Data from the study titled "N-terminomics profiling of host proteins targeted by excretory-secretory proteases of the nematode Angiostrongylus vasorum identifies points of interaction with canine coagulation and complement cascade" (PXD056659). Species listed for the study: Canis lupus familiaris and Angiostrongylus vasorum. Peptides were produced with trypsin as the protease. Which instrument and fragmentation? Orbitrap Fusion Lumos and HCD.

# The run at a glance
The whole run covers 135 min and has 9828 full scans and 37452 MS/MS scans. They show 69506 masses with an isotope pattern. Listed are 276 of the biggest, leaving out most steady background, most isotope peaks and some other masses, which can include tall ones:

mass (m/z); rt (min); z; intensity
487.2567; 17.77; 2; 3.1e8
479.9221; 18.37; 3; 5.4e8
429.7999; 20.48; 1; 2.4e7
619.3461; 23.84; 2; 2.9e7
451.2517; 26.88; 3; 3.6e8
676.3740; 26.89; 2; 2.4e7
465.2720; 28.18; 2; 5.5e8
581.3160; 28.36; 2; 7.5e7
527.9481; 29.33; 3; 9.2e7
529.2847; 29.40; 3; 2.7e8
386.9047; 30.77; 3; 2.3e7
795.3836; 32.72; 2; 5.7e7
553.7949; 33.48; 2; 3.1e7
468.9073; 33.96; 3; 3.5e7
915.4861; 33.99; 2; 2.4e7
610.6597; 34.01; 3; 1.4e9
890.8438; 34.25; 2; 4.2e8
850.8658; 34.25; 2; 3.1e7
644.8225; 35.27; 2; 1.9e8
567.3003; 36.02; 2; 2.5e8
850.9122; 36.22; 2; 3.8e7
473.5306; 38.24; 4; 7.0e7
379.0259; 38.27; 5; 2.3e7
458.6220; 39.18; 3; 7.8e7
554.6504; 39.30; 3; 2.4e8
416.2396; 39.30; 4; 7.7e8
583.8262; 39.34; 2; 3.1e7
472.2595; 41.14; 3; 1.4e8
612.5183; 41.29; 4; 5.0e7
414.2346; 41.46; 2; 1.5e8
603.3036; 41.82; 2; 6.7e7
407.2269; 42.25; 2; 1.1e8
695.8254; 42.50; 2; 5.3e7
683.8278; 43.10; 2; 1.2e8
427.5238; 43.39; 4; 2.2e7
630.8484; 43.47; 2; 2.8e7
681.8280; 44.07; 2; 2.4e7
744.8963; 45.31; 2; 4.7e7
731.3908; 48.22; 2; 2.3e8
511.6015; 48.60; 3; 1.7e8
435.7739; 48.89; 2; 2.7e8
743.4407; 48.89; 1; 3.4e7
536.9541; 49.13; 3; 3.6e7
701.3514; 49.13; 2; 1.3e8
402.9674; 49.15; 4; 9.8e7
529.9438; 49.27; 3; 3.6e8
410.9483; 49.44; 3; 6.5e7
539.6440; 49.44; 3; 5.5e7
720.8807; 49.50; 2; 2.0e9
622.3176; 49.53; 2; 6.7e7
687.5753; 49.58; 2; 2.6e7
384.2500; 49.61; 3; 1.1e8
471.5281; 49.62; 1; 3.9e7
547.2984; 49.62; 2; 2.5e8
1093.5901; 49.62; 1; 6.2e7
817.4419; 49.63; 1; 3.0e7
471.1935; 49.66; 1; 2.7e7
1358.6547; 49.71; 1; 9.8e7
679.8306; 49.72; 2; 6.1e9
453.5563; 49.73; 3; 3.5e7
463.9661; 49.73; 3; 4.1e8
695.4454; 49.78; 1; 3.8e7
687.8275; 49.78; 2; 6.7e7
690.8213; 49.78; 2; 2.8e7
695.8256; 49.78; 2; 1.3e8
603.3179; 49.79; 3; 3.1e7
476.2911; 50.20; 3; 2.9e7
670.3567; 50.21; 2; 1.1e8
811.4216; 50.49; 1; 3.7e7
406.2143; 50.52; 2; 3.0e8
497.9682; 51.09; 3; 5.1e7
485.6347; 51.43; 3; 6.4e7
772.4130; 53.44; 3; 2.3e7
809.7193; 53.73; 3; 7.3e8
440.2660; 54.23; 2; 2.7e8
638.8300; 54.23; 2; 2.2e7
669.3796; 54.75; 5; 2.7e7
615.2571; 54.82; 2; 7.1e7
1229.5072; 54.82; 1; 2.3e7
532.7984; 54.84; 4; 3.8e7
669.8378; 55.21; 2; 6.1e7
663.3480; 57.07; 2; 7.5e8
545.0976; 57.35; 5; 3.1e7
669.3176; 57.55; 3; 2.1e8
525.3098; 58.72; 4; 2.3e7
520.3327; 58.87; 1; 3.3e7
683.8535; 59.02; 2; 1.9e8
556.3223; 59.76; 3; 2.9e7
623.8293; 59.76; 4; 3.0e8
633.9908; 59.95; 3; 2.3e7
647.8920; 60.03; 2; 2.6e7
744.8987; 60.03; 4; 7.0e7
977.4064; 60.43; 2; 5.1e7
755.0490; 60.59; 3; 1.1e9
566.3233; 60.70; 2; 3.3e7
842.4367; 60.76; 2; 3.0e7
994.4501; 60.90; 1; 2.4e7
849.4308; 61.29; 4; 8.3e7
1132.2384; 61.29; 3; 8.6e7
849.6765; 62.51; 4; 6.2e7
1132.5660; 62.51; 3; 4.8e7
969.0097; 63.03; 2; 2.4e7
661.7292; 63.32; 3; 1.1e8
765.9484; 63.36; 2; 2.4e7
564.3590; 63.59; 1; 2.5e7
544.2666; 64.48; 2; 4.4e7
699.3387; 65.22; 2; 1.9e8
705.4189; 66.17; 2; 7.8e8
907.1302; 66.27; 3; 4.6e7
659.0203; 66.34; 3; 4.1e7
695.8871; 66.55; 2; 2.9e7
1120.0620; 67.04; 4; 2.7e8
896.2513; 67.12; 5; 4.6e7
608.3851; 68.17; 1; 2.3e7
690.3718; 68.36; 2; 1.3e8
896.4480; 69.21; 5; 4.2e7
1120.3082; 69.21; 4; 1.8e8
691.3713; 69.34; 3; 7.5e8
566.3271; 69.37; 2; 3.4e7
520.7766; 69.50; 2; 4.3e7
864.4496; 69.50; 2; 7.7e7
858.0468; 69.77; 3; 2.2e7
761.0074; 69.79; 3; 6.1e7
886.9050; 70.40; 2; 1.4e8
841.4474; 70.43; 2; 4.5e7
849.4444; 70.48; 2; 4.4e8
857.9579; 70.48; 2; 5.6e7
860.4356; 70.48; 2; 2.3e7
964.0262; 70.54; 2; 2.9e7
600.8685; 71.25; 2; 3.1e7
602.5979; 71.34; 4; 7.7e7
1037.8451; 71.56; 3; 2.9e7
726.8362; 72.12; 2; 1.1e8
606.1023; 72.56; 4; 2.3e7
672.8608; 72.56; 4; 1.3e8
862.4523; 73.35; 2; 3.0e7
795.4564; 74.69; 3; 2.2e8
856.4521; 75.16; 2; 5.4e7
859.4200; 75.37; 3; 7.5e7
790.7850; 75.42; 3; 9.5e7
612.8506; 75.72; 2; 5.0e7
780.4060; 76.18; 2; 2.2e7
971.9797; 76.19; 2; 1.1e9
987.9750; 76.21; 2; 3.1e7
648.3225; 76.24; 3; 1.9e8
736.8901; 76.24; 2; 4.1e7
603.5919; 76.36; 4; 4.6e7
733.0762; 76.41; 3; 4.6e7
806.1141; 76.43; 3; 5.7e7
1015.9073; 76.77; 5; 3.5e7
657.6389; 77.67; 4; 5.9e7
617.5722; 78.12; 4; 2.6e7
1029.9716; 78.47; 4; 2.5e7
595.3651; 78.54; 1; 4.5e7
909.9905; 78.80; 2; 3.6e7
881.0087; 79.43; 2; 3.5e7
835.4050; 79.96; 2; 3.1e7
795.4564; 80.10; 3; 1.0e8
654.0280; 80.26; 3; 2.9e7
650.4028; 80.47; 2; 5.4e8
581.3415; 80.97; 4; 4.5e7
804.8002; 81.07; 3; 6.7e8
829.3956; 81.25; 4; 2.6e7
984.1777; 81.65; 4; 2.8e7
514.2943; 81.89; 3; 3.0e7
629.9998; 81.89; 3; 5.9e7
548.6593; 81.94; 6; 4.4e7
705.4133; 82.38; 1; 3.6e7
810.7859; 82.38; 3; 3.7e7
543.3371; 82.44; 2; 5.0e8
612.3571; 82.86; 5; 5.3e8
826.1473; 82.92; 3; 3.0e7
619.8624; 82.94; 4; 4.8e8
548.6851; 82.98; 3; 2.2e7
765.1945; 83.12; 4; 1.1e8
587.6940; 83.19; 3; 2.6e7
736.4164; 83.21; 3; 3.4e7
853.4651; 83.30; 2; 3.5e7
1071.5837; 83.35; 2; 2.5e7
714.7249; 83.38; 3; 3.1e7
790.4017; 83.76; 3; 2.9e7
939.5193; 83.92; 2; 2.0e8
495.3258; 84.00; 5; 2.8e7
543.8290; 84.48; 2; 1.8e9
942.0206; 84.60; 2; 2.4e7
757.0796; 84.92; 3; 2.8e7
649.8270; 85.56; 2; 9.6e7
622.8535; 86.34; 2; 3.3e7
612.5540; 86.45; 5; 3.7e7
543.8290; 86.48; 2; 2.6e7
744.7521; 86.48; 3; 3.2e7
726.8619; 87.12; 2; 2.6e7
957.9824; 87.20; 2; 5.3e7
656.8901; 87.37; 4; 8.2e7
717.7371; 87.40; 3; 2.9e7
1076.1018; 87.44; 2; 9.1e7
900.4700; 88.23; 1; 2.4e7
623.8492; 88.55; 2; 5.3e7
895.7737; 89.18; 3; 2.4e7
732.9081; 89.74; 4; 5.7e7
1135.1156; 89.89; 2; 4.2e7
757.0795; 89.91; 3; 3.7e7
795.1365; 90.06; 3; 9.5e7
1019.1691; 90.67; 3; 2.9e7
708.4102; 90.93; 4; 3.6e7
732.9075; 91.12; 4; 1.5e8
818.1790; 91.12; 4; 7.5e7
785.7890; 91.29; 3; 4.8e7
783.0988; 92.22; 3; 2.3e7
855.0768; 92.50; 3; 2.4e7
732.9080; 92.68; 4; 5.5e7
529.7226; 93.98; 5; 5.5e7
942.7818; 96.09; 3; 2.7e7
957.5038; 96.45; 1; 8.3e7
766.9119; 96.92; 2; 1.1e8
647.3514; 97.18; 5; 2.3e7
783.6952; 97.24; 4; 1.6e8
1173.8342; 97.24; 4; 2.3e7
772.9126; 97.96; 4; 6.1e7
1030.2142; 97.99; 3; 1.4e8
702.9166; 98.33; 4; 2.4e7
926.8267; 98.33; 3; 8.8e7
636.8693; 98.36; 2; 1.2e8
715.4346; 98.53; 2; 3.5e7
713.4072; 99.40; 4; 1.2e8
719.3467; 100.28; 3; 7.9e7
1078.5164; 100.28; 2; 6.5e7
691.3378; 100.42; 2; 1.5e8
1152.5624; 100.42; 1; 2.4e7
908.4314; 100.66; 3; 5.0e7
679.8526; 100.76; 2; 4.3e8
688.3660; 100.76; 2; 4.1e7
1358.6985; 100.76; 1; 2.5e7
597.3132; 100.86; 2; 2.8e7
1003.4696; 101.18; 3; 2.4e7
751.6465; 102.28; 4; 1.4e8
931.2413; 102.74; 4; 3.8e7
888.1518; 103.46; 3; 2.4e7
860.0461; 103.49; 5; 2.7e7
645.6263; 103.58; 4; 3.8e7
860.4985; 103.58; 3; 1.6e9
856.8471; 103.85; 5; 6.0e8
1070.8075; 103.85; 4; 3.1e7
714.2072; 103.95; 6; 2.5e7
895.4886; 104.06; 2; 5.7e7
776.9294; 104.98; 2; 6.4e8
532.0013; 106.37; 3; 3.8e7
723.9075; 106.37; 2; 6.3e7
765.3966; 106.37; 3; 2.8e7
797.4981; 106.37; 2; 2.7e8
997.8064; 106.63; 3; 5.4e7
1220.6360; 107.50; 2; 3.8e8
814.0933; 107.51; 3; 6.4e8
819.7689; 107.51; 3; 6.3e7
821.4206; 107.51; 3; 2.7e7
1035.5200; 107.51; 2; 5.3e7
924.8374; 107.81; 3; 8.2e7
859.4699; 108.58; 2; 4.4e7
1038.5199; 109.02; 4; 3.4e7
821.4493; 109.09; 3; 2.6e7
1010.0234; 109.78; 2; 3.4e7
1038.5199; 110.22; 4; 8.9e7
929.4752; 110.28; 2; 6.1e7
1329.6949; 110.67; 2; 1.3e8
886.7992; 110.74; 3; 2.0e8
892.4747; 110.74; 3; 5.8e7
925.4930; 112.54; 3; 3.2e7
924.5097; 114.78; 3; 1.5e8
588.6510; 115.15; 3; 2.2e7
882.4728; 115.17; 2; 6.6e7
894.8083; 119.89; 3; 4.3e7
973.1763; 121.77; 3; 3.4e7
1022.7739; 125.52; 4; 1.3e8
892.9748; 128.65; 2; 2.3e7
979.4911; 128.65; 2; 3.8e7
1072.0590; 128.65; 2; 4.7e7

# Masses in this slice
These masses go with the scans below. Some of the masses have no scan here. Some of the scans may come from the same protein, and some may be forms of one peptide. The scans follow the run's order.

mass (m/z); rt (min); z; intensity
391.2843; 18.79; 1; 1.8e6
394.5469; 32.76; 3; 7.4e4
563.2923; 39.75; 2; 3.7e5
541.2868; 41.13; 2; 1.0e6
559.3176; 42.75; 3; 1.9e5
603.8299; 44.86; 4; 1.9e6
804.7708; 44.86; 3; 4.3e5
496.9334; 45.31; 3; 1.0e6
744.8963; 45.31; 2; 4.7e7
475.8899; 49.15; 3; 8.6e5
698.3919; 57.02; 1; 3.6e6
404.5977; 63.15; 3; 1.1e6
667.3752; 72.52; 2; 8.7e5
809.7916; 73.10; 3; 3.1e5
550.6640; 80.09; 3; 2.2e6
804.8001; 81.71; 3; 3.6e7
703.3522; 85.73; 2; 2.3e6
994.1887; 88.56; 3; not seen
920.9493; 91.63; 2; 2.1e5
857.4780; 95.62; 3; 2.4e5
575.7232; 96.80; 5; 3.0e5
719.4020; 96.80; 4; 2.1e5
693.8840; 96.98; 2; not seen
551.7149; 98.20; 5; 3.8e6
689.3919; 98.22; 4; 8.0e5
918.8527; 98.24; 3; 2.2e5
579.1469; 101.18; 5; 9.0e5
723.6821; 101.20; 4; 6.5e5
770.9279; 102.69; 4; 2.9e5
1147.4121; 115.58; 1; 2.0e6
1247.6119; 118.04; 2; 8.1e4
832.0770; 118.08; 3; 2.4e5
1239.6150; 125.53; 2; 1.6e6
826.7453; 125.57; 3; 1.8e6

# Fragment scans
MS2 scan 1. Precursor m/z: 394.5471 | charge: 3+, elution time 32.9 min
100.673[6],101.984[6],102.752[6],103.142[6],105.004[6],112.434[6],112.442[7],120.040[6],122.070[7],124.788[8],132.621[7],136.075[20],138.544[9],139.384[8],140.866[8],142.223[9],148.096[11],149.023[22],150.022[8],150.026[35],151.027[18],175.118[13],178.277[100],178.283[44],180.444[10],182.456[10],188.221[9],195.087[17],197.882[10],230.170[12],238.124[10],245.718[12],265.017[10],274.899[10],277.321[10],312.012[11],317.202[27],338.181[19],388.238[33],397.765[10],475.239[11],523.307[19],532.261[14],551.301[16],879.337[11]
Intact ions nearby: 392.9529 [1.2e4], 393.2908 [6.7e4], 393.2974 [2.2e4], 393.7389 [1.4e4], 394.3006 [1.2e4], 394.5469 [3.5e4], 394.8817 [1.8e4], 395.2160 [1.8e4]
What each peak is: 175.118 (y1), 338.181 (y2), 475.239 (y3), 238.124 (y3++), 532.261 (y4), 317.202 (b1), 388.238 (b2), 551.301 (b3), 523.307 (a3), 136.075 (Y immonium), 230.170 (tag ion)
ID: [+229.1629]-SAYVGHYR
Assignment confidence: high
Source protein: Ceruloplasmin (CP, A0A8C0S5L9, Canis lupus)

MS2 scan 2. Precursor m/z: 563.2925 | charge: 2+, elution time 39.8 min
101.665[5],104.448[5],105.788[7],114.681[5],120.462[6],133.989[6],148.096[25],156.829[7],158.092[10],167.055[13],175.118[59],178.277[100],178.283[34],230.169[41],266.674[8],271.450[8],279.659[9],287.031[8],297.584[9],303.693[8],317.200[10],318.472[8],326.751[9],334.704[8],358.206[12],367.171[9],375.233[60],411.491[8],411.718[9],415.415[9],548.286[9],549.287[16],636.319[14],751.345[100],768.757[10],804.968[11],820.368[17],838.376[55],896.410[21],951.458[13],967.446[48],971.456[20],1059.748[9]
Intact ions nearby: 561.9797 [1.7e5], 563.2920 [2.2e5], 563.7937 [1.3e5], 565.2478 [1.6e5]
What each peak is: 175.118 (y1), 375.233 (y3), 317.200 (b1), 549.287 (b3), 636.319 (b4), 751.345 (b5), 838.376 (b6), 951.458 (b7), 158.092 (y1-NH3), 358.206 (y3-NH3), 820.368 (b6-H2O), 230.169 (tag ion)
ID: [+229.1629]-SMTSDSLR
Assignment confidence: high
Source protein: Coagulation factor XIII A chain (A0A8C0NAU3, Canis lupus)

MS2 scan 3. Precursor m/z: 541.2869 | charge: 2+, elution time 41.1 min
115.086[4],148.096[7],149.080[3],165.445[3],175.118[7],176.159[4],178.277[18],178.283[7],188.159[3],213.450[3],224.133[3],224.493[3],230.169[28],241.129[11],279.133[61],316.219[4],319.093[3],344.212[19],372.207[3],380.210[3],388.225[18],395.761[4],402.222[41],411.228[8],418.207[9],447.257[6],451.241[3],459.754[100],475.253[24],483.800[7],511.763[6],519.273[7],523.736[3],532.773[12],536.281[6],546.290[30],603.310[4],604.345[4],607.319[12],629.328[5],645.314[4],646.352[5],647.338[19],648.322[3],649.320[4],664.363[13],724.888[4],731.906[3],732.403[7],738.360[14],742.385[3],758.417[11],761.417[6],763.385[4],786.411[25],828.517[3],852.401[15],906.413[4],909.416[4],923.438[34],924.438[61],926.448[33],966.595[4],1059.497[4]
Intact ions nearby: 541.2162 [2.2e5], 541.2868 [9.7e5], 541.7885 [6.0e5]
What each peak is: 279.133 (y2), 536.281 (y4), 607.319 (y5), 738.360 (y6), 344.212 (b1), 475.253 (b2), 546.290 (b3), 647.338 (b4), 402.222 (b5++), 418.207 (y3-NH3), 629.328 (b4-H2O), 786.411 (b5-NH3), 316.219 (a1), 447.257 (a2), 532.773 (prec-NH3++), 230.169 (tag ion)
ID: [+229.1629]-NMATRPY
Assignment confidence: fairly high
Source protein: Ceruloplasmin (CP, A0A8C0S5L9, Canis lupus)

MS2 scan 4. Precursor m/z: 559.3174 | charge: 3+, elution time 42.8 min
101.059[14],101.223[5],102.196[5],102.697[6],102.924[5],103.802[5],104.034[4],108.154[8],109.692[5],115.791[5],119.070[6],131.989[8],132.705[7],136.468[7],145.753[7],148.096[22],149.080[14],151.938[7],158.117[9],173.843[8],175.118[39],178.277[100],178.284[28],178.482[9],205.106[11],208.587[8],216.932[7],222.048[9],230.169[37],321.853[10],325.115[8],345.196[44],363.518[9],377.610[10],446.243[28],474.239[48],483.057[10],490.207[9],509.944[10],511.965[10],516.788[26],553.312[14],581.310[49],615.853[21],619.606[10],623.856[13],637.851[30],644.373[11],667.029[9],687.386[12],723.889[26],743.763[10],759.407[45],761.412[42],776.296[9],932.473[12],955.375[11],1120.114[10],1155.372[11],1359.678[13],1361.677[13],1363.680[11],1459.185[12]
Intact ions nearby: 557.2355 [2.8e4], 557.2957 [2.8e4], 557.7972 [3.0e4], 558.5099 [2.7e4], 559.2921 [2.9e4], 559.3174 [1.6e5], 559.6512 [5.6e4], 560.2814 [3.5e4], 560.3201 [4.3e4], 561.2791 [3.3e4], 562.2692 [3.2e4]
What each peak is: 175.118 (y1), 644.373 (y5), 615.853 (y8++), 446.243 (b2), 516.788 (b5++), 581.310 (b6++), 637.851 (b7++), 687.386 (b8++), 553.312 (prec-H2O+++), 230.169 (tag ion)
ID: [+229.1629]-TDNK[+229.1629]DELVQR
Assignment confidence: high
Source protein: 14-3-3 protein (G0YXZ2, Angiostrongylus cantonensis)

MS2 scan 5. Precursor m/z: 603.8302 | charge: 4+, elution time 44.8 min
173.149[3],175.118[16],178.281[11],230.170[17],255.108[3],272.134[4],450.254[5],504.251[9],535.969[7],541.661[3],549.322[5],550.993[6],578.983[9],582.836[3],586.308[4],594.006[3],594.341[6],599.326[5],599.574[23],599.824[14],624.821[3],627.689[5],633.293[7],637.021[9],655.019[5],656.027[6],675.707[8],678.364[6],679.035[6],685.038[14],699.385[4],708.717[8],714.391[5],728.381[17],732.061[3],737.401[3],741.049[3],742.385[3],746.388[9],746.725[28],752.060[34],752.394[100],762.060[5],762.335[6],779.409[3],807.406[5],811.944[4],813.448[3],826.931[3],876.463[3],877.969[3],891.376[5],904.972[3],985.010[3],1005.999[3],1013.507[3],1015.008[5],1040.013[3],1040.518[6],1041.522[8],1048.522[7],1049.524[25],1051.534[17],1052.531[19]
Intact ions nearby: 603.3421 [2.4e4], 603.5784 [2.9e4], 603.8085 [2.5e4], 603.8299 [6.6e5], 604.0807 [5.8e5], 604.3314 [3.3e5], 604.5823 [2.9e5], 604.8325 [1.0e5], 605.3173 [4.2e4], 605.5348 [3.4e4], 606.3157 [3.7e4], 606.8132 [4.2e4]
What each peak is: 175.118 (y1), 504.251 (y5), 633.293 (y6), 762.335 (y7), 891.376 (y8), 624.821 (y9++), 535.969 (y10+++), 578.983 (y11+++), 655.019 (y13+++), 450.254 (b2), 549.322 (b3), 678.364 (b4), 807.406 (b5), 582.836 (b6++), 550.993 (b8+++), 594.006 (b9+++), 637.021 (b10+++), 656.027 (b11+++), 685.038 (b12+++), 708.717 (b13+++), 746.725 (b14+++), 272.134 (y2-NH3), 779.409 (a5), 599.326 (prec-H2O++++), 599.574 (prec-NH3++++), 230.170 (tag ion), 594.341 (b9+++ iso1), 599.824 (prec-NH3++++ iso1)
ID: [+229.1629]-GYVEEK[+229.1629]K[+229.1629]EEEGSANR
Assignment confidence: high
Source protein: Chromogranin-A (A0A8C0LS36, Canis lupus)

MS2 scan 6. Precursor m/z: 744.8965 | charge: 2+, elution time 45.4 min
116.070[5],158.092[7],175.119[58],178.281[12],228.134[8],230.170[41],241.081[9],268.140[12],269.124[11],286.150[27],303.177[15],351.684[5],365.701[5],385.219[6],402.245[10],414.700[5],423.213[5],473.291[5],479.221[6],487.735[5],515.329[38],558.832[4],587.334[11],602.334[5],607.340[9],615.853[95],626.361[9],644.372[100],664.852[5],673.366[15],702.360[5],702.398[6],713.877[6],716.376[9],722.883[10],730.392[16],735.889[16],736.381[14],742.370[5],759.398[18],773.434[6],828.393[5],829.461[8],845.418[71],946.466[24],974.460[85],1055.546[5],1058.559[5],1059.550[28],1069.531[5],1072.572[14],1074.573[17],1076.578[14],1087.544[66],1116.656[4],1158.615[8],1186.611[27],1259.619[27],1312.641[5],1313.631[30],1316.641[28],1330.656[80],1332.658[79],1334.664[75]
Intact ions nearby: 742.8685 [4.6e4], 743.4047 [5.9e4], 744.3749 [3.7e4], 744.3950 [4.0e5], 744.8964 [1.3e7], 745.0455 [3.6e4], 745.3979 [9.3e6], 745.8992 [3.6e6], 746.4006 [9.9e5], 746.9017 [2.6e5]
Relative to scan 4, the neutral mass is about 187.15 Da lighter. The peaks in common include scan 4's y1, y5 and y8++. Moved by the same mass, divided by the ion's charge: scan 4's b5++ to 423.213, b6++ to 487.735.
What each peak is: 175.119 (y1), 303.177 (y2), 402.245 (y3), 515.329 (y4), 644.372 (y5), 759.398 (y6), 1116.656 (y7), 558.832 (y7++), 615.853 (y8++), 673.366 (y9++), 730.392 (b4), 845.418 (b5), 423.213 (b5++), 974.460 (b6), 487.735 (b6++), 1087.544 (b7), 1186.611 (b8), 158.092 (y1-NH3), 286.150 (y2-NH3), 385.219 (y3-NH3), 626.361 (y5-H2O), 742.370 (y6-NH3), 607.340 (y8-NH3++), 664.852 (y9-NH3++), 241.081 (b2-H2O), 828.393 (b5-NH3), 414.700 (b5-NH3++), 479.221 (b6-NH3++), 1069.531 (b7-H2O), 116.070 (a1), 702.398 (a4), 946.466 (a6), 1059.550 (a7), 1158.615 (a8), 735.889 (prec-H2O++), 736.381 (prec-NH3++), 228.134 (int VQ), 473.291 (int K[+229.1629]D), 587.334 (int DNK[+229.1629]), 602.334 (int K[+229.1629]DE), 702.360 (int DNK[+229.1629]D), 716.376 (int NK[+229.1629]DE), 230.170 (tag ion)
ID: [+42.0106]-TDNK[+229.1629]DELVQR
Assignment confidence: high
Source protein: 14-3-3 protein (G0YXZ2, Angiostrongylus cantonensis)

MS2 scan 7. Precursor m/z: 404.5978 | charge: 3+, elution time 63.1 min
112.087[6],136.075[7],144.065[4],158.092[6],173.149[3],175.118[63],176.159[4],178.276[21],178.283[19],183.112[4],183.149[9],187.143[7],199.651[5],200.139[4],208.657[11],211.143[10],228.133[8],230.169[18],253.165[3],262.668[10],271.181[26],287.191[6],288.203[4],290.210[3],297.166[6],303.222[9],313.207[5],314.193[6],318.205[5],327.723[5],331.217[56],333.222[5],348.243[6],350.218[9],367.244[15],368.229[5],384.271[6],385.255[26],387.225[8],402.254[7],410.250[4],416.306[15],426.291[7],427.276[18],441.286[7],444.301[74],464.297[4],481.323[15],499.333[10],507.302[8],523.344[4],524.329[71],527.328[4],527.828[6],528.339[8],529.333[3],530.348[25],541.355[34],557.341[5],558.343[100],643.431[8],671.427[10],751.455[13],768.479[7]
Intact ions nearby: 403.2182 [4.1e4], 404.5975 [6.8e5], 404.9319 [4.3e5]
What each peak is: 175.118 (y1), 541.355 (y4), 271.181 (y4++), 327.723 (y5++), 441.286 (y7++), 331.217 (b1), 444.301 (b2), 558.343 (b3), 671.427 (b4), 768.479 (b5), 158.092 (y1-NH3), 313.207 (y2-H2O), 314.193 (y2-NH3), 427.276 (y3-NH3), 523.344 (y4-H2O), 524.329 (y4-NH3), 262.668 (y4-NH3++), 426.291 (b2-H2O), 751.455 (b5-NH3), 303.222 (a1), 416.306 (a2), 530.348 (a3), 643.431 (a4), 183.149 (int IP-CO), 200.139 (int IN-CO), 211.143 (int IP), 228.133 (int IN), 367.244 (int PLR), 112.087 (R-NH3 immonium), 230.169 (tag ion)
ID: [+229.1629]-TINIPLRR
Assignment confidence: high
Source protein: Adiponectin A (C1QB, J9P1G2, Canis lupus)

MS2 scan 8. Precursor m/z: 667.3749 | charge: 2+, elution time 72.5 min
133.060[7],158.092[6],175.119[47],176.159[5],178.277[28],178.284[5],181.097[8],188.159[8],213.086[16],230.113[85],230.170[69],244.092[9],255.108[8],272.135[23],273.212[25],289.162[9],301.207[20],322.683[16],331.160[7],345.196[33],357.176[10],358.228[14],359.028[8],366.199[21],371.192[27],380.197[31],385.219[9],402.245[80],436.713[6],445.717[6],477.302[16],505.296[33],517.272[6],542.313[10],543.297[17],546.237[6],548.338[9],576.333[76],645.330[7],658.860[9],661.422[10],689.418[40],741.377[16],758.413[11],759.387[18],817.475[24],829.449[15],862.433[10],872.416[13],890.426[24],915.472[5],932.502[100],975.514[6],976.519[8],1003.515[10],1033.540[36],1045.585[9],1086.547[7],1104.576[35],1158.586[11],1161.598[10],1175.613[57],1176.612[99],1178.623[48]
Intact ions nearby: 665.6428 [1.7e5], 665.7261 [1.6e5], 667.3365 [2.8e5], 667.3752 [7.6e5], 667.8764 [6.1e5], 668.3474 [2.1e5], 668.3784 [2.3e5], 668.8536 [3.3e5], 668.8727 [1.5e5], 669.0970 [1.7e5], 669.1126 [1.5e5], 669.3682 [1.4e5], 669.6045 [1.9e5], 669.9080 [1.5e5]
What each peak is: 175.119 (y1), 289.162 (y2), 402.245 (y3), 517.272 (y4), 645.330 (y5), 758.413 (y6), 829.449 (y7), 976.519 (y8), 1033.540 (y9), 301.207 (b1), 358.228 (b2), 505.296 (b3), 576.333 (b4), 689.418 (b5), 817.475 (b6), 932.502 (b7), 1045.585 (b8), 158.092 (y1-NH3), 272.135 (y2-NH3), 385.219 (y3-NH3), 915.472 (b7-NH3), 273.212 (a1), 477.302 (a3), 548.338 (a4), 661.422 (a5), 658.860 (prec-NH3++), 244.092 (int QD), 357.176 (int LQD), 230.170 (tag ion)
ID: [+229.1629]-AGFALQDINR
Assignment confidence: high
Source protein: Histidine-rich glycoprotein (FETUB, A0A8C0NY37, Canis lupus)

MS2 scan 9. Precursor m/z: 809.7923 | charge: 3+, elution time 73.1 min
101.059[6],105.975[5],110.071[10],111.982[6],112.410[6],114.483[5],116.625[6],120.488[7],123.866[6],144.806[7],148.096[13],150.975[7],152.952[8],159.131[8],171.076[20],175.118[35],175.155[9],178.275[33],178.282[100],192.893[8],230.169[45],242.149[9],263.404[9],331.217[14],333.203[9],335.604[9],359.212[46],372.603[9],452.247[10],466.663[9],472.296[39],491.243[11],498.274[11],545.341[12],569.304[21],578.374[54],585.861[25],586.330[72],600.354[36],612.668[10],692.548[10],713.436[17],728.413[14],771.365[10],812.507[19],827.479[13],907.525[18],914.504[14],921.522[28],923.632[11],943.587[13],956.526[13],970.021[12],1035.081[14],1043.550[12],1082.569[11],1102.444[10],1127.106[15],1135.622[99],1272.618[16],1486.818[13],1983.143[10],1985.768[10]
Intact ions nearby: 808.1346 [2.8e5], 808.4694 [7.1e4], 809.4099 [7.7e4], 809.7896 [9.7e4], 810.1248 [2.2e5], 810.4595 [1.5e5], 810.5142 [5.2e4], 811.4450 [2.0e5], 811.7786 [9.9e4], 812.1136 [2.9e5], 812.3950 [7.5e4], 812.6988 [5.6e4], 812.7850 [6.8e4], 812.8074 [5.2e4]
What each peak is: 175.118 (y1), 943.587 (y7), 472.296 (y7++), 578.374 (y9++), 1035.081 (y18++), 359.212 (b1), 586.330 (b3), 1272.618 (b10), 921.522 (b13++), 569.304 (b3-NH3), 331.217 (a1), 230.169 (tag ion)
ID: [+229.1629]-EVQQVESGGELVK[+229.1629]PGGSLR
Assignment confidence: medium
Source protein: Ig-like domain-containing protein (A0A8I3PWK4, Canis lupus), if the peptide is right

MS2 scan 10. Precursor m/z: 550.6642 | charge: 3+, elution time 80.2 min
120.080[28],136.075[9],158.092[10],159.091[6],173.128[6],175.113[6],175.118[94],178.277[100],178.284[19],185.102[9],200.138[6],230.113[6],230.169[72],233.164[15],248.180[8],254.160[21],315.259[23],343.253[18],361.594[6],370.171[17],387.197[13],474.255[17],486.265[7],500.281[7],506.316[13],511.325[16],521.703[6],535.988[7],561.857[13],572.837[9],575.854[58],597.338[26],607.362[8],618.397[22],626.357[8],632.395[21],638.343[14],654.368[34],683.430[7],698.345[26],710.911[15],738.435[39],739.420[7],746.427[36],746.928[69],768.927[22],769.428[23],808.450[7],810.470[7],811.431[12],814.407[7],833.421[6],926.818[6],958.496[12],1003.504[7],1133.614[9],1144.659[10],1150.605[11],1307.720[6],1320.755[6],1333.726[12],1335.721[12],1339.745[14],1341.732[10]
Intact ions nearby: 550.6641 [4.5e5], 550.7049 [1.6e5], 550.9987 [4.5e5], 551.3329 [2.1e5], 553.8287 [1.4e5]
What each peak is: 175.118 (y1), 387.197 (y3), 500.281 (y4), 1144.659 (y7), 572.837 (y7++), 1307.720 (y8), 654.368 (y8++), 343.253 (b1), 506.316 (b2), 607.362 (b3), 575.854 (b5++), 632.395 (b6++), 738.435 (b8++), 158.092 (y1-NH3), 370.171 (y3-NH3), 315.259 (a1), 683.430 (int K[+229.1629]IPD), 808.450 (int YTWK[+229.1629]), 136.075 (Y immonium), 159.091 (W immonium), 230.169 (tag ion)
ID: [+229.1629]-IYTWK[+229.1629]IPDR
Assignment confidence: high
Source protein: Ceruloplasmin (CP, A0A8C0S5L9, Canis lupus)

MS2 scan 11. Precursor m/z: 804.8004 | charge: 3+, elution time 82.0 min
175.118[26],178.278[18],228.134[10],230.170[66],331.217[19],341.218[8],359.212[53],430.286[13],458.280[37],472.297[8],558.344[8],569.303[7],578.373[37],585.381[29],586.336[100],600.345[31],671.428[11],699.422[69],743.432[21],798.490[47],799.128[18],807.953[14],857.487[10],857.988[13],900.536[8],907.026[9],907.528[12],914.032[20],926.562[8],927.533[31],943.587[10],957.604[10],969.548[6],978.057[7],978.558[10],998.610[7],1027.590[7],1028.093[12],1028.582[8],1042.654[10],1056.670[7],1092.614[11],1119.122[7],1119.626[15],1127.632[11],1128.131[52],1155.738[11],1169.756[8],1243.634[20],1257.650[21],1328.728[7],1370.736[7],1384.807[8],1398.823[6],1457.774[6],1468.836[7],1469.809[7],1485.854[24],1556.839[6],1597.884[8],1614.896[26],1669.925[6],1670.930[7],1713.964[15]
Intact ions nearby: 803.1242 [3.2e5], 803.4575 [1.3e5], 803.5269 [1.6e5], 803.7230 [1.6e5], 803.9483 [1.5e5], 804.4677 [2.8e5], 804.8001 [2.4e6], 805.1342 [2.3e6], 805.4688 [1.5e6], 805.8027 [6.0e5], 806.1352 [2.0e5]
What each peak is: nothing assigned
ID: not identified

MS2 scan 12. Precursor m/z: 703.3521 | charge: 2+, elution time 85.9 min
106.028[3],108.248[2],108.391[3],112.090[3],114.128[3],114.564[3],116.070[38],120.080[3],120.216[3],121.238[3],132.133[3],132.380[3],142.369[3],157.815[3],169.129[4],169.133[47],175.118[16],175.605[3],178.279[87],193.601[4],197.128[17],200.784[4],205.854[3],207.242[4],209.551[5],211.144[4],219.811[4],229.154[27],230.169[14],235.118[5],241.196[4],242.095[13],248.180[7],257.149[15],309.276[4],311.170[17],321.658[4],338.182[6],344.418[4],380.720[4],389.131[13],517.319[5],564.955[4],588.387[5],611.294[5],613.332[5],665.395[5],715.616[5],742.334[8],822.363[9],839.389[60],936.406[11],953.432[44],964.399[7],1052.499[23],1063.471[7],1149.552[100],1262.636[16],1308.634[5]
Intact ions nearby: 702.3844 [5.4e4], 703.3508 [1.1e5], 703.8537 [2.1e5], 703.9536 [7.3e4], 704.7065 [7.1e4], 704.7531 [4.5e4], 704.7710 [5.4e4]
What each peak is: nothing assigned
ID: no confident match

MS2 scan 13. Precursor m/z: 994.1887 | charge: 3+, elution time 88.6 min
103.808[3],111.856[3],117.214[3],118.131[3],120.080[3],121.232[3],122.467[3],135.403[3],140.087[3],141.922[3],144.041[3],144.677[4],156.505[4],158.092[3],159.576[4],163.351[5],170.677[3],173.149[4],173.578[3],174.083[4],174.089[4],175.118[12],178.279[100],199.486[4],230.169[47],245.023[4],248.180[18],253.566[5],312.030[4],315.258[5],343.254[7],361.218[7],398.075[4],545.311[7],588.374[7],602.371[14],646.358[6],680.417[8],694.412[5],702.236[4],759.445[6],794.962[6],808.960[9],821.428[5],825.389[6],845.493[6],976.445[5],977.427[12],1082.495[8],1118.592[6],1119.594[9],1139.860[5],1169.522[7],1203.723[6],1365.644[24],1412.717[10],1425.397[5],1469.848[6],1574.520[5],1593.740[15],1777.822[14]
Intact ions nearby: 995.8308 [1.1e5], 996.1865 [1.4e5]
What each peak is: 175.118 (y1), 825.389 (y6), 1082.495 (y8), 1169.522 (y9), 1365.644 (y11), 1593.740 (y13), 1777.822 (y15), 343.254 (b1), 545.311 (b3), 646.358 (b4), 759.445 (b5), 1203.723 (b7), 602.371 (b7++), 694.412 (b9++), 158.092 (y1-NH3), 315.258 (a1), 120.080 (F immonium), 230.169 (tag ion)
ID: [+229.1629]-ISDTLSK[+229.1629]PSPMPVSQEC[+57.0215]FETLR
Assignment confidence: high
Source protein: Chromogranin-A (A0A8C0LS36, Canis lupus)

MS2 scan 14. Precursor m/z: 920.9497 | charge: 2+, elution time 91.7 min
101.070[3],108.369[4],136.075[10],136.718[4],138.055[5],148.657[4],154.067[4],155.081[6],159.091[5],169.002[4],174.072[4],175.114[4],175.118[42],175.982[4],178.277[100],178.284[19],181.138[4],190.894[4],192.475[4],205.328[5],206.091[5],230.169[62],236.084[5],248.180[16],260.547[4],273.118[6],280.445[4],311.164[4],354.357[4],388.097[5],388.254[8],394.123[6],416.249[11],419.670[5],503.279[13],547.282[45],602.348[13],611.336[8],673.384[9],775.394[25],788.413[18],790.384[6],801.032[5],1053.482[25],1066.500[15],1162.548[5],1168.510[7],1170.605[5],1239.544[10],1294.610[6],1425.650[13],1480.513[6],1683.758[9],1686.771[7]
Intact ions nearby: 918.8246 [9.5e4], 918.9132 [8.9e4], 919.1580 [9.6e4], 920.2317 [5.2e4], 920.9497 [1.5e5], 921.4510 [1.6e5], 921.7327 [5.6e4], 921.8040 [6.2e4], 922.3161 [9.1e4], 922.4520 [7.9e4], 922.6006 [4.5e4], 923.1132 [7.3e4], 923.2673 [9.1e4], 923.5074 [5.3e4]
What each peak is: 175.118 (y1), 547.282 (y5), 775.394 (y7), 1053.482 (y9), 1168.510 (y10), 1239.544 (y11), 1425.650 (y13), 416.249 (b1), 503.279 (b2), 602.348 (b3), 673.384 (b4), 788.413 (b5), 1066.500 (b7), 1294.610 (b9), 273.118 (y2-NH3), 388.254 (a1), 394.123 (int DYD), 136.075 (Y immonium), 159.091 (W immonium), 230.169 (tag ion)
ID: [+229.1629]-WSVADYDLDGSLDR
Assignment confidence: high
Source protein: Reticulocalbin-3 (ACOC_LOCUS7077, A0A3P7JN33, Angiostrongylus costaricensis)

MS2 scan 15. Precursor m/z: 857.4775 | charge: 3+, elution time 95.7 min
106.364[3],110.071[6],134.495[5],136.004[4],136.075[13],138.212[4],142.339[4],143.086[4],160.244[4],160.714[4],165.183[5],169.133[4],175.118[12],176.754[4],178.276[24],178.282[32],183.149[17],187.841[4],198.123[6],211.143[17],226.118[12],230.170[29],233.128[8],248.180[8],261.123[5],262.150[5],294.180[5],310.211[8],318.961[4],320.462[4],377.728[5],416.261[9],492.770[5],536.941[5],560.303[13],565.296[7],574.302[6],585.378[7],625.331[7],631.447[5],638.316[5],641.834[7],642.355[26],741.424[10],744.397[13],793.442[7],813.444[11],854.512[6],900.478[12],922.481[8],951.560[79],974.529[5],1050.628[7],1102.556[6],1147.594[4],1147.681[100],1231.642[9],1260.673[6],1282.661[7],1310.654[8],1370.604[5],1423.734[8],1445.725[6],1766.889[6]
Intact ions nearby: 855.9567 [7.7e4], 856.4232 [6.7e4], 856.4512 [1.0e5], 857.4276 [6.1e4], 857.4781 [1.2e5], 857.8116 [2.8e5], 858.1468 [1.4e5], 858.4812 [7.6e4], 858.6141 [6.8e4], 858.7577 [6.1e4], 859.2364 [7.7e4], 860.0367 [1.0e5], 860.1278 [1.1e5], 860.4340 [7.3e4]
What each peak is: 175.118 (y1), 416.261 (y3), 642.355 (y5), 741.424 (y6), 854.512 (y7), 951.560 (y8), 1050.628 (y9), 1147.681 (y10), 261.123 (b2), 1147.594 (b8), 574.302 (b8++), 1310.654 (b9), 1423.734 (b10), 625.331 (y5-NH3), 565.296 (b8-H2O++), 233.128 (a2), 1282.661 (a9), 183.149 (int IP-CO), 198.123 (int PQ-CO), 211.143 (int IP), 226.118 (int PQ), 294.180 (int PVP), 310.211 (int IPV), 136.075 (Y immonium), 230.170 (tag ion)
ID: YPQENK[+229.1629]GTYIPVPIVPELQR
Assignment confidence: high
Source protein: Coagulation factor XIII A chain (A0A8C0NAU3, Canis lupus)

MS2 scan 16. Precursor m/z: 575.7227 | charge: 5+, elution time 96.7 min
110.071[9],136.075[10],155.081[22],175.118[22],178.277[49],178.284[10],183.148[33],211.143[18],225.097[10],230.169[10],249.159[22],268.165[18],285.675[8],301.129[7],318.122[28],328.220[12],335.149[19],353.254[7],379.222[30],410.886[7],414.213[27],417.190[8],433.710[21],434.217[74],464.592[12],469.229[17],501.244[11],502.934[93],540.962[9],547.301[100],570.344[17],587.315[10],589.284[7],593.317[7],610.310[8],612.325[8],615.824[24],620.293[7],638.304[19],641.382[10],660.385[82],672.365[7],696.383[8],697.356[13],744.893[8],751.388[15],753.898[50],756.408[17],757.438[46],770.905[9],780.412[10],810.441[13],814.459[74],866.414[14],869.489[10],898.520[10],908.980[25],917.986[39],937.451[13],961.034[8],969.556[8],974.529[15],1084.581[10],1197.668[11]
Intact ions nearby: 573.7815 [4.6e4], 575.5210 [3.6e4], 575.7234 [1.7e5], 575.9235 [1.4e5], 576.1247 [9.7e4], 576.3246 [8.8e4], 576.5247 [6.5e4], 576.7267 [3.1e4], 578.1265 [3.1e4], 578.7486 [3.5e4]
What each peak is: 175.118 (y1), 335.149 (y2), 434.217 (y3), 547.301 (y4), 660.385 (y5), 757.438 (y6), 379.222 (y6++), 814.459 (y7), 414.213 (b3), 501.244 (b4), 638.304 (b5), 751.388 (b6), 866.414 (b7), 433.710 (b7++), 937.451 (b8), 469.229 (b8++), 696.383 (b10++), 464.592 (b10+++), 753.898 (b11++), 502.934 (b11+++), 810.441 (b12++), 593.317 (b14+++), 917.986 (b15++), 612.325 (b15+++), 974.529 (b16++), 318.122 (y2-NH3), 417.190 (y3-NH3), 620.293 (b5-H2O), 744.893 (b11-H2O++), 908.980 (b15-H2O++), 249.159 (a2), 610.310 (a5), 155.081 (int GP), 183.148 (int PL-CO), 211.143 (int PL), 225.097 (int HS), 268.165 (int IGP), 301.129 (int YH), 570.344 (int PK[+229.1629]D), 641.382 (int DAPK[+229.1629]), 110.071 (H immonium), 136.075 (Y immonium), 230.169 (tag ion)
ID: IYHSHIDAPK[+229.1629]DIASGLIGPLIVC[+57.0215]R
Assignment confidence: high
Source protein: Ceruloplasmin (CP, A0A8C0S5L9, Canis lupus)

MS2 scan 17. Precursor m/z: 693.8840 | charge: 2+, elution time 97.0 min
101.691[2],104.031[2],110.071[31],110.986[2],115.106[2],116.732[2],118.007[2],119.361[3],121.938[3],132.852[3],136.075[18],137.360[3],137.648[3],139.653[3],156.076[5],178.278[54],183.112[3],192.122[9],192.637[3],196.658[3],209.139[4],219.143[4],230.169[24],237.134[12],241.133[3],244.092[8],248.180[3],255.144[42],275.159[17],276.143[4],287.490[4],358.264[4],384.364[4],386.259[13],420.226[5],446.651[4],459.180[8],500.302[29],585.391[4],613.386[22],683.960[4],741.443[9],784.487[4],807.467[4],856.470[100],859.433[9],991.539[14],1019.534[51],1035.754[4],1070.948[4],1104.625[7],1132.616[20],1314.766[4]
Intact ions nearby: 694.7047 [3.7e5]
What each peak is: 255.144 (y2), 386.259 (b2), 500.302 (b3), 613.386 (b4), 741.443 (b5), 856.470 (b6), 1019.534 (b7), 1132.616 (b8), 237.134 (y2-H2O), 358.264 (a2), 585.391 (a4), 991.539 (a7), 1104.625 (a8), 244.092 (int QD), 110.071 (H immonium), 136.075 (Y immonium), 230.169 (tag ion)
ID: [+229.1629]-GVNLQDYLHV
Assignment confidence: high
Source protein: Coagulation factor XIII A chain (A0A8C0NAU3, Canis lupus)

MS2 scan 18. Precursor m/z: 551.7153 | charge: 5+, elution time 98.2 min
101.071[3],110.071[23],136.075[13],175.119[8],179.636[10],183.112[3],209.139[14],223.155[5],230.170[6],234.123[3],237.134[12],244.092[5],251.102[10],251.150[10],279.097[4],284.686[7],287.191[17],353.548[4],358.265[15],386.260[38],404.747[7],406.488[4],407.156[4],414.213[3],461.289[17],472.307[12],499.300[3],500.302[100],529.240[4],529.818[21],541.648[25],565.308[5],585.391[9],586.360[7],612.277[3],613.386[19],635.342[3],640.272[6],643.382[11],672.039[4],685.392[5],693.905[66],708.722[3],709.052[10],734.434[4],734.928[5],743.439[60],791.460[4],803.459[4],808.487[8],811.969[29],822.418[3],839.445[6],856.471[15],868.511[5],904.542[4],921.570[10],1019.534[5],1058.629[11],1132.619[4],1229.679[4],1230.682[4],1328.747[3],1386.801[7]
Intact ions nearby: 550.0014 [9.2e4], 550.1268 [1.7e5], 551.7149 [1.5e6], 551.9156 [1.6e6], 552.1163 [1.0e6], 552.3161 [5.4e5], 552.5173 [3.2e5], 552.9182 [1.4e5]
Against scan 17, the neutral mass is about 1367.79 Da heavier. Shared peaks include scan 17's b2, b3, b4, b6, b7 and b8.
What each peak is: 175.119 (y1), 808.487 (y4), 404.747 (y4++), 921.570 (y5), 461.289 (y5++), 1058.629 (y6), 529.818 (y6++), 353.548 (y6+++), 586.360 (y7++), 643.382 (y8++), 1386.801 (y9), 693.905 (y9++), 743.439 (y10++), 811.969 (y11++), 541.648 (y11+++), 868.511 (y12++), 672.039 (y14+++), 287.191 (b1), 386.260 (b2), 500.302 (b3), 613.386 (b4), 856.471 (b6), 1019.534 (b7), 1132.619 (b8), 635.342 (b9++), 791.460 (y4-NH3), 904.542 (y5-NH3), 685.392 (y9-NH3++), 734.434 (y10-H2O++), 734.928 (y10-NH3++), 803.459 (y11-NH3++), 839.445 (b6-NH3), 358.265 (a2), 472.307 (a3), 585.391 (a4), 209.139 (int HV-CO), 223.155 (int LH-CO), 237.134 (int HV), 244.092 (int QD), 251.102 (int DY-CO), 251.150 (int LH), 279.097 (int DY), 407.156 (int QDY), 414.213 (int YLH), 529.240 (int DYLH), 101.071 (Q immonium), 110.071 (H immonium), 136.075 (Y immonium), 230.170 (tag ion)
ID: [+229.1629]-GVNLQDYLHVTNIHLFK[+229.1629]ER
Assignment confidence: high
Source protein: Coagulation factor XIII A chain (A0A8C0NAU3, Canis lupus)

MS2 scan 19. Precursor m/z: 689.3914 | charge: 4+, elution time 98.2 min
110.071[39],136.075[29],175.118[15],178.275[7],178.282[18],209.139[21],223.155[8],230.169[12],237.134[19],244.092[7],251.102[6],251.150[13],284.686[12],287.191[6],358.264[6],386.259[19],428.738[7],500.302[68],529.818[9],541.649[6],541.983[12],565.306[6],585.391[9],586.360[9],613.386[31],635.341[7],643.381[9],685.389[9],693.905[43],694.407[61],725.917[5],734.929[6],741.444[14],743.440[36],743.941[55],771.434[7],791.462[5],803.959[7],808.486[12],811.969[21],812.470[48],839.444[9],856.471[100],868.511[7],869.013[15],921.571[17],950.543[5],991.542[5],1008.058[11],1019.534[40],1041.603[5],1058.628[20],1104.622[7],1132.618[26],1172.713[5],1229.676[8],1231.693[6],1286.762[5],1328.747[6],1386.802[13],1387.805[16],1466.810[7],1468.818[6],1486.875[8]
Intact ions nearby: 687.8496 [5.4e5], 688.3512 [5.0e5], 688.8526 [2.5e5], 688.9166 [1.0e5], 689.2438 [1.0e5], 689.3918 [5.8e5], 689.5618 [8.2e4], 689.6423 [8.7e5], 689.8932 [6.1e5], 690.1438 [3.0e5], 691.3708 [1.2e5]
The same neutral mass as scan 18, at another charge and at about the same time. Shared peaks include that scan's y7++, y8++, y9, y9++, y10++, y11++, y11+++ and y12++.
What each peak is: 175.118 (y1), 808.486 (y4), 921.571 (y5), 1058.628 (y6), 529.818 (y6++), 586.360 (y7++), 643.381 (y8++), 1386.802 (y9), 693.905 (y9++), 743.440 (y10++), 811.969 (y11++), 541.649 (y11+++), 868.511 (y12++), 287.191 (b1), 386.259 (b2), 500.302 (b3), 613.386 (b4), 741.444 (b5), 856.471 (b6), 1019.534 (b7), 1132.618 (b8), 635.341 (b9++), 791.462 (y4-NH3), 1041.603 (y6-NH3), 685.389 (y9-NH3++), 734.929 (y10-NH3++), 839.444 (b6-NH3), 358.264 (a2), 585.391 (a4), 991.542 (a7), 1104.622 (a8), 209.139 (int HV-CO), 223.155 (int LH-CO), 237.134 (int HV), 244.092 (int QD), 251.150 (int LH), 110.071 (H immonium), 136.075 (Y immonium), 230.169 (tag ion), 694.407 (y9++ iso1), 743.941 (y10++ iso1), 869.013 (y12++ iso1), 1387.805 (y9 iso1)
ID: [+229.1629]-GVNLQDYLHVTNIHLFK[+229.1629]ER
Assignment confidence: high
Source protein: Coagulation factor XIII A chain (A0A8C0NAU3, Canis lupus)

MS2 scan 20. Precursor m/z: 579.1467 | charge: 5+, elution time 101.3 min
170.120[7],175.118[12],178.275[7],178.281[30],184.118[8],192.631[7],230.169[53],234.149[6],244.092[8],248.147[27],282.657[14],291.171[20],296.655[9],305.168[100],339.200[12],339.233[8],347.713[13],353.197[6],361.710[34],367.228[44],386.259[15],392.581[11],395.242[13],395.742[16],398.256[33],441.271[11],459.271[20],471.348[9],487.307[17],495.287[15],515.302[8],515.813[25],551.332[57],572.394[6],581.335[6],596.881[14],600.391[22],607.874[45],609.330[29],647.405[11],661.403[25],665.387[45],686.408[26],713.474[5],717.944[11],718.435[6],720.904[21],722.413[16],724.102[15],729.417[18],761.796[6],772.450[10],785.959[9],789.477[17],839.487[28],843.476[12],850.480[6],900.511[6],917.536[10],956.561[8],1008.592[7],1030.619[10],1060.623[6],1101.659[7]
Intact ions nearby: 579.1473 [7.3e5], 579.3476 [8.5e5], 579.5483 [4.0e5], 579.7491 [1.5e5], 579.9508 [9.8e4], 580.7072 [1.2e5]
What each peak is: 175.118 (y1), 789.477 (y5), 395.242 (y5++), 917.536 (y6), 459.271 (y6++), 1030.619 (y7), 515.813 (y7++), 1101.659 (y8), 551.332 (y8++), 607.874 (y9++), 665.387 (y10++), 729.417 (y11++), 785.959 (y12++), 850.480 (y13++), 686.408 (y14+++), 724.102 (y15+++), 761.796 (y16+++), 367.228 (b1), 184.118 (b1++), 495.287 (b2), 248.147 (b2++), 609.330 (b3), 305.168 (b3++), 722.413 (b4), 361.710 (b4++), 596.881 (b6++), 398.256 (b6+++), 661.403 (b7++), 441.271 (b7+++), 717.944 (b8++), 839.487 (b10++), 772.450 (y5-NH3), 900.511 (y6-NH3), 720.904 (y11-NH3++), 296.655 (b3-NH3++), 353.197 (b4-NH3++), 339.233 (a1), 581.335 (a3), 244.092 (int QD), 471.348 (int LK[+229.1629]), 487.307 (int K[+229.1629]E), 600.391 (int LK[+229.1629]E), 713.474 (int LLK[+229.1629]E), 230.169 (tag ion)
ID: [+229.1629]-HQNLLK[+229.1629]ELQDLALQGAK[+229.1629]ER
Assignment confidence: high
Source protein: Chromogranin-A (A0A8C0LS36, Canis lupus)

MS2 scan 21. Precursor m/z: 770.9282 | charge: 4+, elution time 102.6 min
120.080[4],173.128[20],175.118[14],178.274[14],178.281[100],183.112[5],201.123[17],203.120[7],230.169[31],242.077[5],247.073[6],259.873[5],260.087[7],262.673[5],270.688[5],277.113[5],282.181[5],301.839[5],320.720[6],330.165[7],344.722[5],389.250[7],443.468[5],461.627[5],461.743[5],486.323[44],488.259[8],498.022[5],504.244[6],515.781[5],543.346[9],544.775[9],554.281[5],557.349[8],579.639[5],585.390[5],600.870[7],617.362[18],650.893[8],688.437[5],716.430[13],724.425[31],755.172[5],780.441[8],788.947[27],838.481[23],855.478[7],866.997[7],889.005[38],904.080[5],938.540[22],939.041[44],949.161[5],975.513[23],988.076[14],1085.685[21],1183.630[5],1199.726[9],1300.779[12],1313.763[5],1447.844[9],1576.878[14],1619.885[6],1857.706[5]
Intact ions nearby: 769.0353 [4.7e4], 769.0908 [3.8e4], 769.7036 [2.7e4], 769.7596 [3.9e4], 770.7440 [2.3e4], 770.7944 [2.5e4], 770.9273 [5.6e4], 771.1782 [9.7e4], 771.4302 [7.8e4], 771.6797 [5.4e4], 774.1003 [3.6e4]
What each peak is: 175.118 (y1), 389.250 (y3), 1085.685 (y7), 543.346 (y7++), 1199.726 (y8), 1300.779 (y9), 650.893 (y9++), 1447.844 (y10), 724.425 (y10++), 1576.878 (y11), 788.947 (y11++), 838.481 (y12++), 889.005 (y13++), 938.540 (y14++), 988.076 (y15++), 486.323 (b3), 617.362 (b4), 716.430 (b5), 975.513 (b8), 488.259 (b8++), 780.441 (y11-NH3++), 544.775 (b9-H2O++), 688.437 (a5), 173.128 (int VT-CO), 183.112 (int VT-H2O), 201.123 (int VT), 242.077 (int GSD-H2O), 247.073 (int DM), 260.087 (int GSD), 330.165 (int TVE), 120.080 (F immonium), 230.169 (tag ion), 939.041 (y14++ iso1)
ID: GAK[+229.1629]MVGSDMVVTVEFTNPLK[+229.1629]ETLR
Assignment confidence: high
Source protein: Coagulation factor XIII A chain (A0A8C0NAU3, Canis lupus)

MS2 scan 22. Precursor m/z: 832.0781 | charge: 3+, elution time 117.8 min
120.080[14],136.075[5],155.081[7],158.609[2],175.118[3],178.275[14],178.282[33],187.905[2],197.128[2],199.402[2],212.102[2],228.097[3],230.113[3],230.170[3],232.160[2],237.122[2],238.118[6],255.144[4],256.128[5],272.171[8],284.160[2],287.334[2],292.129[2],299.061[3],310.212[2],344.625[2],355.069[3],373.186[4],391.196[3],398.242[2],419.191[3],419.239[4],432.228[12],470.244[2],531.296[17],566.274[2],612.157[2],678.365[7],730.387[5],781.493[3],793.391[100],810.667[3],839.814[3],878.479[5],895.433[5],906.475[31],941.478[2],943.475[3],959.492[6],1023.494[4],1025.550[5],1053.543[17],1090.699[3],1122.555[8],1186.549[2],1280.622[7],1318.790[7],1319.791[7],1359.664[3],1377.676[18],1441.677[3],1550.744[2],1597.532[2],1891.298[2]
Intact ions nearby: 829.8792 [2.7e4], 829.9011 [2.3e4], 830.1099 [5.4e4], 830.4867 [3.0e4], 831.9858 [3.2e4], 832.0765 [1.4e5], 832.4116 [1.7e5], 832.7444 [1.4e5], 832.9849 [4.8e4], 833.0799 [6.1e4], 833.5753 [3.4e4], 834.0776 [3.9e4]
What each peak is: 175.118 (y1), 272.171 (y2), 419.239 (y3), 566.274 (y4), 895.433 (y7), 1023.494 (y8), 1186.549 (y9), 1441.677 (y12), 432.228 (b2), 531.296 (b3), 678.365 (b4), 793.391 (b5), 906.475 (b6), 1053.543 (b7), 255.144 (y2-NH3), 730.387 (y6-CH4SO), 959.492 (y8-CH4SO), 1122.555 (y9-CH4SO), 1280.622 (y11-CH4SO), 1377.676 (y12-CH4SO), 878.479 (a6), 1025.550 (a7), 155.081 (int PG), 212.102 (int QT-H2O), 230.113 (int QT), 238.118 (int PGT-H2O), 256.128 (int PGT), 292.129 (int YQ), 419.191 (int PGTY), 120.080 (F immonium), 136.075 (Y immonium), 230.170 (tag ion)
ID: [+229.1629]-SDVFDIFPGTYQTVEM[+15.9949]FPR
Assignment confidence: high
Source protein: Ceruloplasmin (CP, A0A8C0S5L9, Canis lupus)

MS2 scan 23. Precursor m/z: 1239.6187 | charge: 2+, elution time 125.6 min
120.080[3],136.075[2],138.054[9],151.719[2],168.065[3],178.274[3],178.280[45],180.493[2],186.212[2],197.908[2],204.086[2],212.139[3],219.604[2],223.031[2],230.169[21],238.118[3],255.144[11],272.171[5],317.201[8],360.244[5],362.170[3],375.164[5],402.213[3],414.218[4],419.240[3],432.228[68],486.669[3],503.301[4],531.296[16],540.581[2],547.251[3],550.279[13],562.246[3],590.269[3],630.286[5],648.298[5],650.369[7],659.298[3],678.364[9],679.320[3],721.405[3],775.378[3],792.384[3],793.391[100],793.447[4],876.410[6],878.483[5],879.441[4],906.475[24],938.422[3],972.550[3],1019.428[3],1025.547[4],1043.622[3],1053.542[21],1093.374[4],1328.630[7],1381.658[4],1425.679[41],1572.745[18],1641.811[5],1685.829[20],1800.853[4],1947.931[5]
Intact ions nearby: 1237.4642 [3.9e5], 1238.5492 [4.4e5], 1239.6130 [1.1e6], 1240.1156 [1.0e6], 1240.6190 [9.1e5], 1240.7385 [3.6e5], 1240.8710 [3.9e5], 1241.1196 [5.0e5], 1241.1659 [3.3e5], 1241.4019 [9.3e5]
Relative to scan 22, this peptide measures about 15.99 Da lighter. Recurring here: scan 22's b2, b3, b4, b5, b6, b7, y2 and y3. Moved by the same mass: scan 22's y4 to 550.279, y7 to 879.441, y12 to 1425.679.
What each peak is: 272.171 (y2), 419.240 (y3), 550.279 (y4), 679.320 (y5), 879.441 (y7), 1328.630 (y11), 1425.679 (y12), 1572.745 (y13), 1685.829 (y14), 1800.853 (y15), 1947.931 (y16), 317.201 (b1), 432.228 (b2), 531.296 (b3), 678.364 (b4), 793.391 (b5), 906.475 (b6), 1053.542 (b7), 255.144 (y2-NH3), 402.213 (y3-NH3), 414.218 (b2-H2O), 775.378 (b5-H2O), 503.301 (a3), 650.369 (a4), 878.483 (a6), 1025.547 (a7), 362.170 (int DVF), 547.251 (int PGTYQ), 648.298 (int PGTYQT), 120.080 (F immonium), 136.075 (Y immonium), 230.169 (tag ion)
ID: [+229.1629]-SDVFDIFPGTYQTVEMFPR
Assignment confidence: high
Source protein: Ceruloplasmin (CP, A0A8C0S5L9, Canis lupus)

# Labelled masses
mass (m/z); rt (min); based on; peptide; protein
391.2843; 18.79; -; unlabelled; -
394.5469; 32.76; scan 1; [+229.1629]-SAYVGHYR; Ceruloplasmin (A0A8C0S5L9)
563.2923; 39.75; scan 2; [+229.1629]-SMTSDSLR; Coagulation factor XIII A chain (A0A8C0NAU3)
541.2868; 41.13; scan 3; [+229.1629]-NMATRPY; Ceruloplasmin (A0A8C0S5L9)
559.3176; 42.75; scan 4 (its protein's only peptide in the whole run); [+229.1629]-TDNK[+229.1629]DELVQR; 14-3-3 protein (G0YXZ2) (rests on one peptide)
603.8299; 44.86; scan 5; [+229.1629]-GYVEEK[+229.1629]K[+229.1629]EEEGSANR; Chromogranin-A (A0A8C0LS36)
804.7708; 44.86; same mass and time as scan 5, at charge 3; [+229.1629]-GYVEEK[+229.1629]K[+229.1629]EEEGSANR; Chromogranin-A (A0A8C0LS36)
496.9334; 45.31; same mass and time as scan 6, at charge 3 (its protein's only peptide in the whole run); [+42.0106]-TDNK[+229.1629]DELVQR; 14-3-3 protein (G0YXZ2) (rests on one peptide)
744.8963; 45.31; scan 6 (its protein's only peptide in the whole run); [+42.0106]-TDNK[+229.1629]DELVQR; 14-3-3 protein (G0YXZ2) (rests on one peptide)
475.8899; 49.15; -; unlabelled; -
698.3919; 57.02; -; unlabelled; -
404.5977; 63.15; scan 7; [+229.1629]-TINIPLRR; C1QB
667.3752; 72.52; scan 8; [+229.1629]-AGFALQDINR; FETUB
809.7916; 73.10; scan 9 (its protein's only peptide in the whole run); [+229.1629]-EVQQVESGGELVK[+229.1629]PGGSLR (uncertain); Ig-like domain-containing protein (A0A8I3PWK4), if the peptide is right (rests on one peptide)
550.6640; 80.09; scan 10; [+229.1629]-IYTWK[+229.1629]IPDR; Ceruloplasmin (A0A8C0S5L9)
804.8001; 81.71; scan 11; unlabelled; -
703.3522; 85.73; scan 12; unlabelled; -
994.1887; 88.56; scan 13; [+229.1629]-ISDTLSK[+229.1629]PSPMPVSQEC[+57.0215]FETLR; Chromogranin-A (A0A8C0LS36)
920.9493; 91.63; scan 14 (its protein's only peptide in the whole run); [+229.1629]-WSVADYDLDGSLDR; Reticulocalbin-3 (A0A3P7JN33) (rests on one peptide)
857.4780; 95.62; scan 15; YPQENK[+229.1629]GTYIPVPIVPELQR; Coagulation factor XIII A chain (A0A8C0NAU3)
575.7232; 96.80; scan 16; IYHSHIDAPK[+229.1629]DIASGLIGPLIVC[+57.0215]R; Ceruloplasmin (A0A8C0S5L9)
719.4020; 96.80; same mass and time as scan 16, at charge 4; IYHSHIDAPK[+229.1629]DIASGLIGPLIVC[+57.0215]R; Ceruloplasmin (A0A8C0S5L9)
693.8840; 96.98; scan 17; [+229.1629]-GVNLQDYLHV; Coagulation factor XIII A chain (A0A8C0NAU3)
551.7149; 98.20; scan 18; [+229.1629]-GVNLQDYLHVTNIHLFK[+229.1629]ER; Coagulation factor XIII A chain (A0A8C0NAU3)
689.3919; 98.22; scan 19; [+229.1629]-GVNLQDYLHVTNIHLFK[+229.1629]ER; Coagulation factor XIII A chain (A0A8C0NAU3)
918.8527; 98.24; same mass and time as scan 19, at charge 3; [+229.1629]-GVNLQDYLHVTNIHLFK[+229.1629]ER; Coagulation factor XIII A chain (A0A8C0NAU3)
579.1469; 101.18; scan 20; [+229.1629]-HQNLLK[+229.1629]ELQDLALQGAK[+229.1629]ER; Chromogranin-A (A0A8C0LS36)
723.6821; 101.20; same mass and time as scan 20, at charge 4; [+229.1629]-HQNLLK[+229.1629]ELQDLALQGAK[+229.1629]ER; Chromogranin-A (A0A8C0LS36)
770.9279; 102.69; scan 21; GAK[+229.1629]MVGSDMVVTVEFTNPLK[+229.1629]ETLR; Coagulation factor XIII A chain (A0A8C0NAU3)
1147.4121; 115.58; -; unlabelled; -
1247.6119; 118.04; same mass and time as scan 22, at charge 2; [+229.1629]-SDVFDIFPGTYQTVEM[+15.9949]FPR; Ceruloplasmin (A0A8C0S5L9)
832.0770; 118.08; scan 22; [+229.1629]-SDVFDIFPGTYQTVEM[+15.9949]FPR; Ceruloplasmin (A0A8C0S5L9)
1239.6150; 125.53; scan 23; [+229.1629]-SDVFDIFPGTYQTVEMFPR; Ceruloplasmin (A0A8C0S5L9)
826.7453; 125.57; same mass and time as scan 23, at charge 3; [+229.1629]-SDVFDIFPGTYQTVEMFPR; Ceruloplasmin (A0A8C0S5L9)

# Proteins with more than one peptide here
- Scans 1, 3, 10, 16, 22 and 23: 5 peptides of Ceruloplasmin (CP, A0A8C0S5L9, Canis lupus). These scans cover residues 178-201, 722-729, 826-832, 856-864 and 1013-1031 of its 1094 residues.
- Scans 2, 15, 17, 18, 19 and 21: 5 peptides of Coagulation factor XIII A chain (A0A8C0NAU3, Canis lupus). These scans cover residues 75-93, 145-164, 675-698 and 745-752 of its 768 residues.
- Scans 5, 13 and 20: 3 peptides of Chromogranin-A (A0A8C0LS36, Canis lupus). These scans cover residues 352-373, 384-402 and 718-732 of its 762 residues.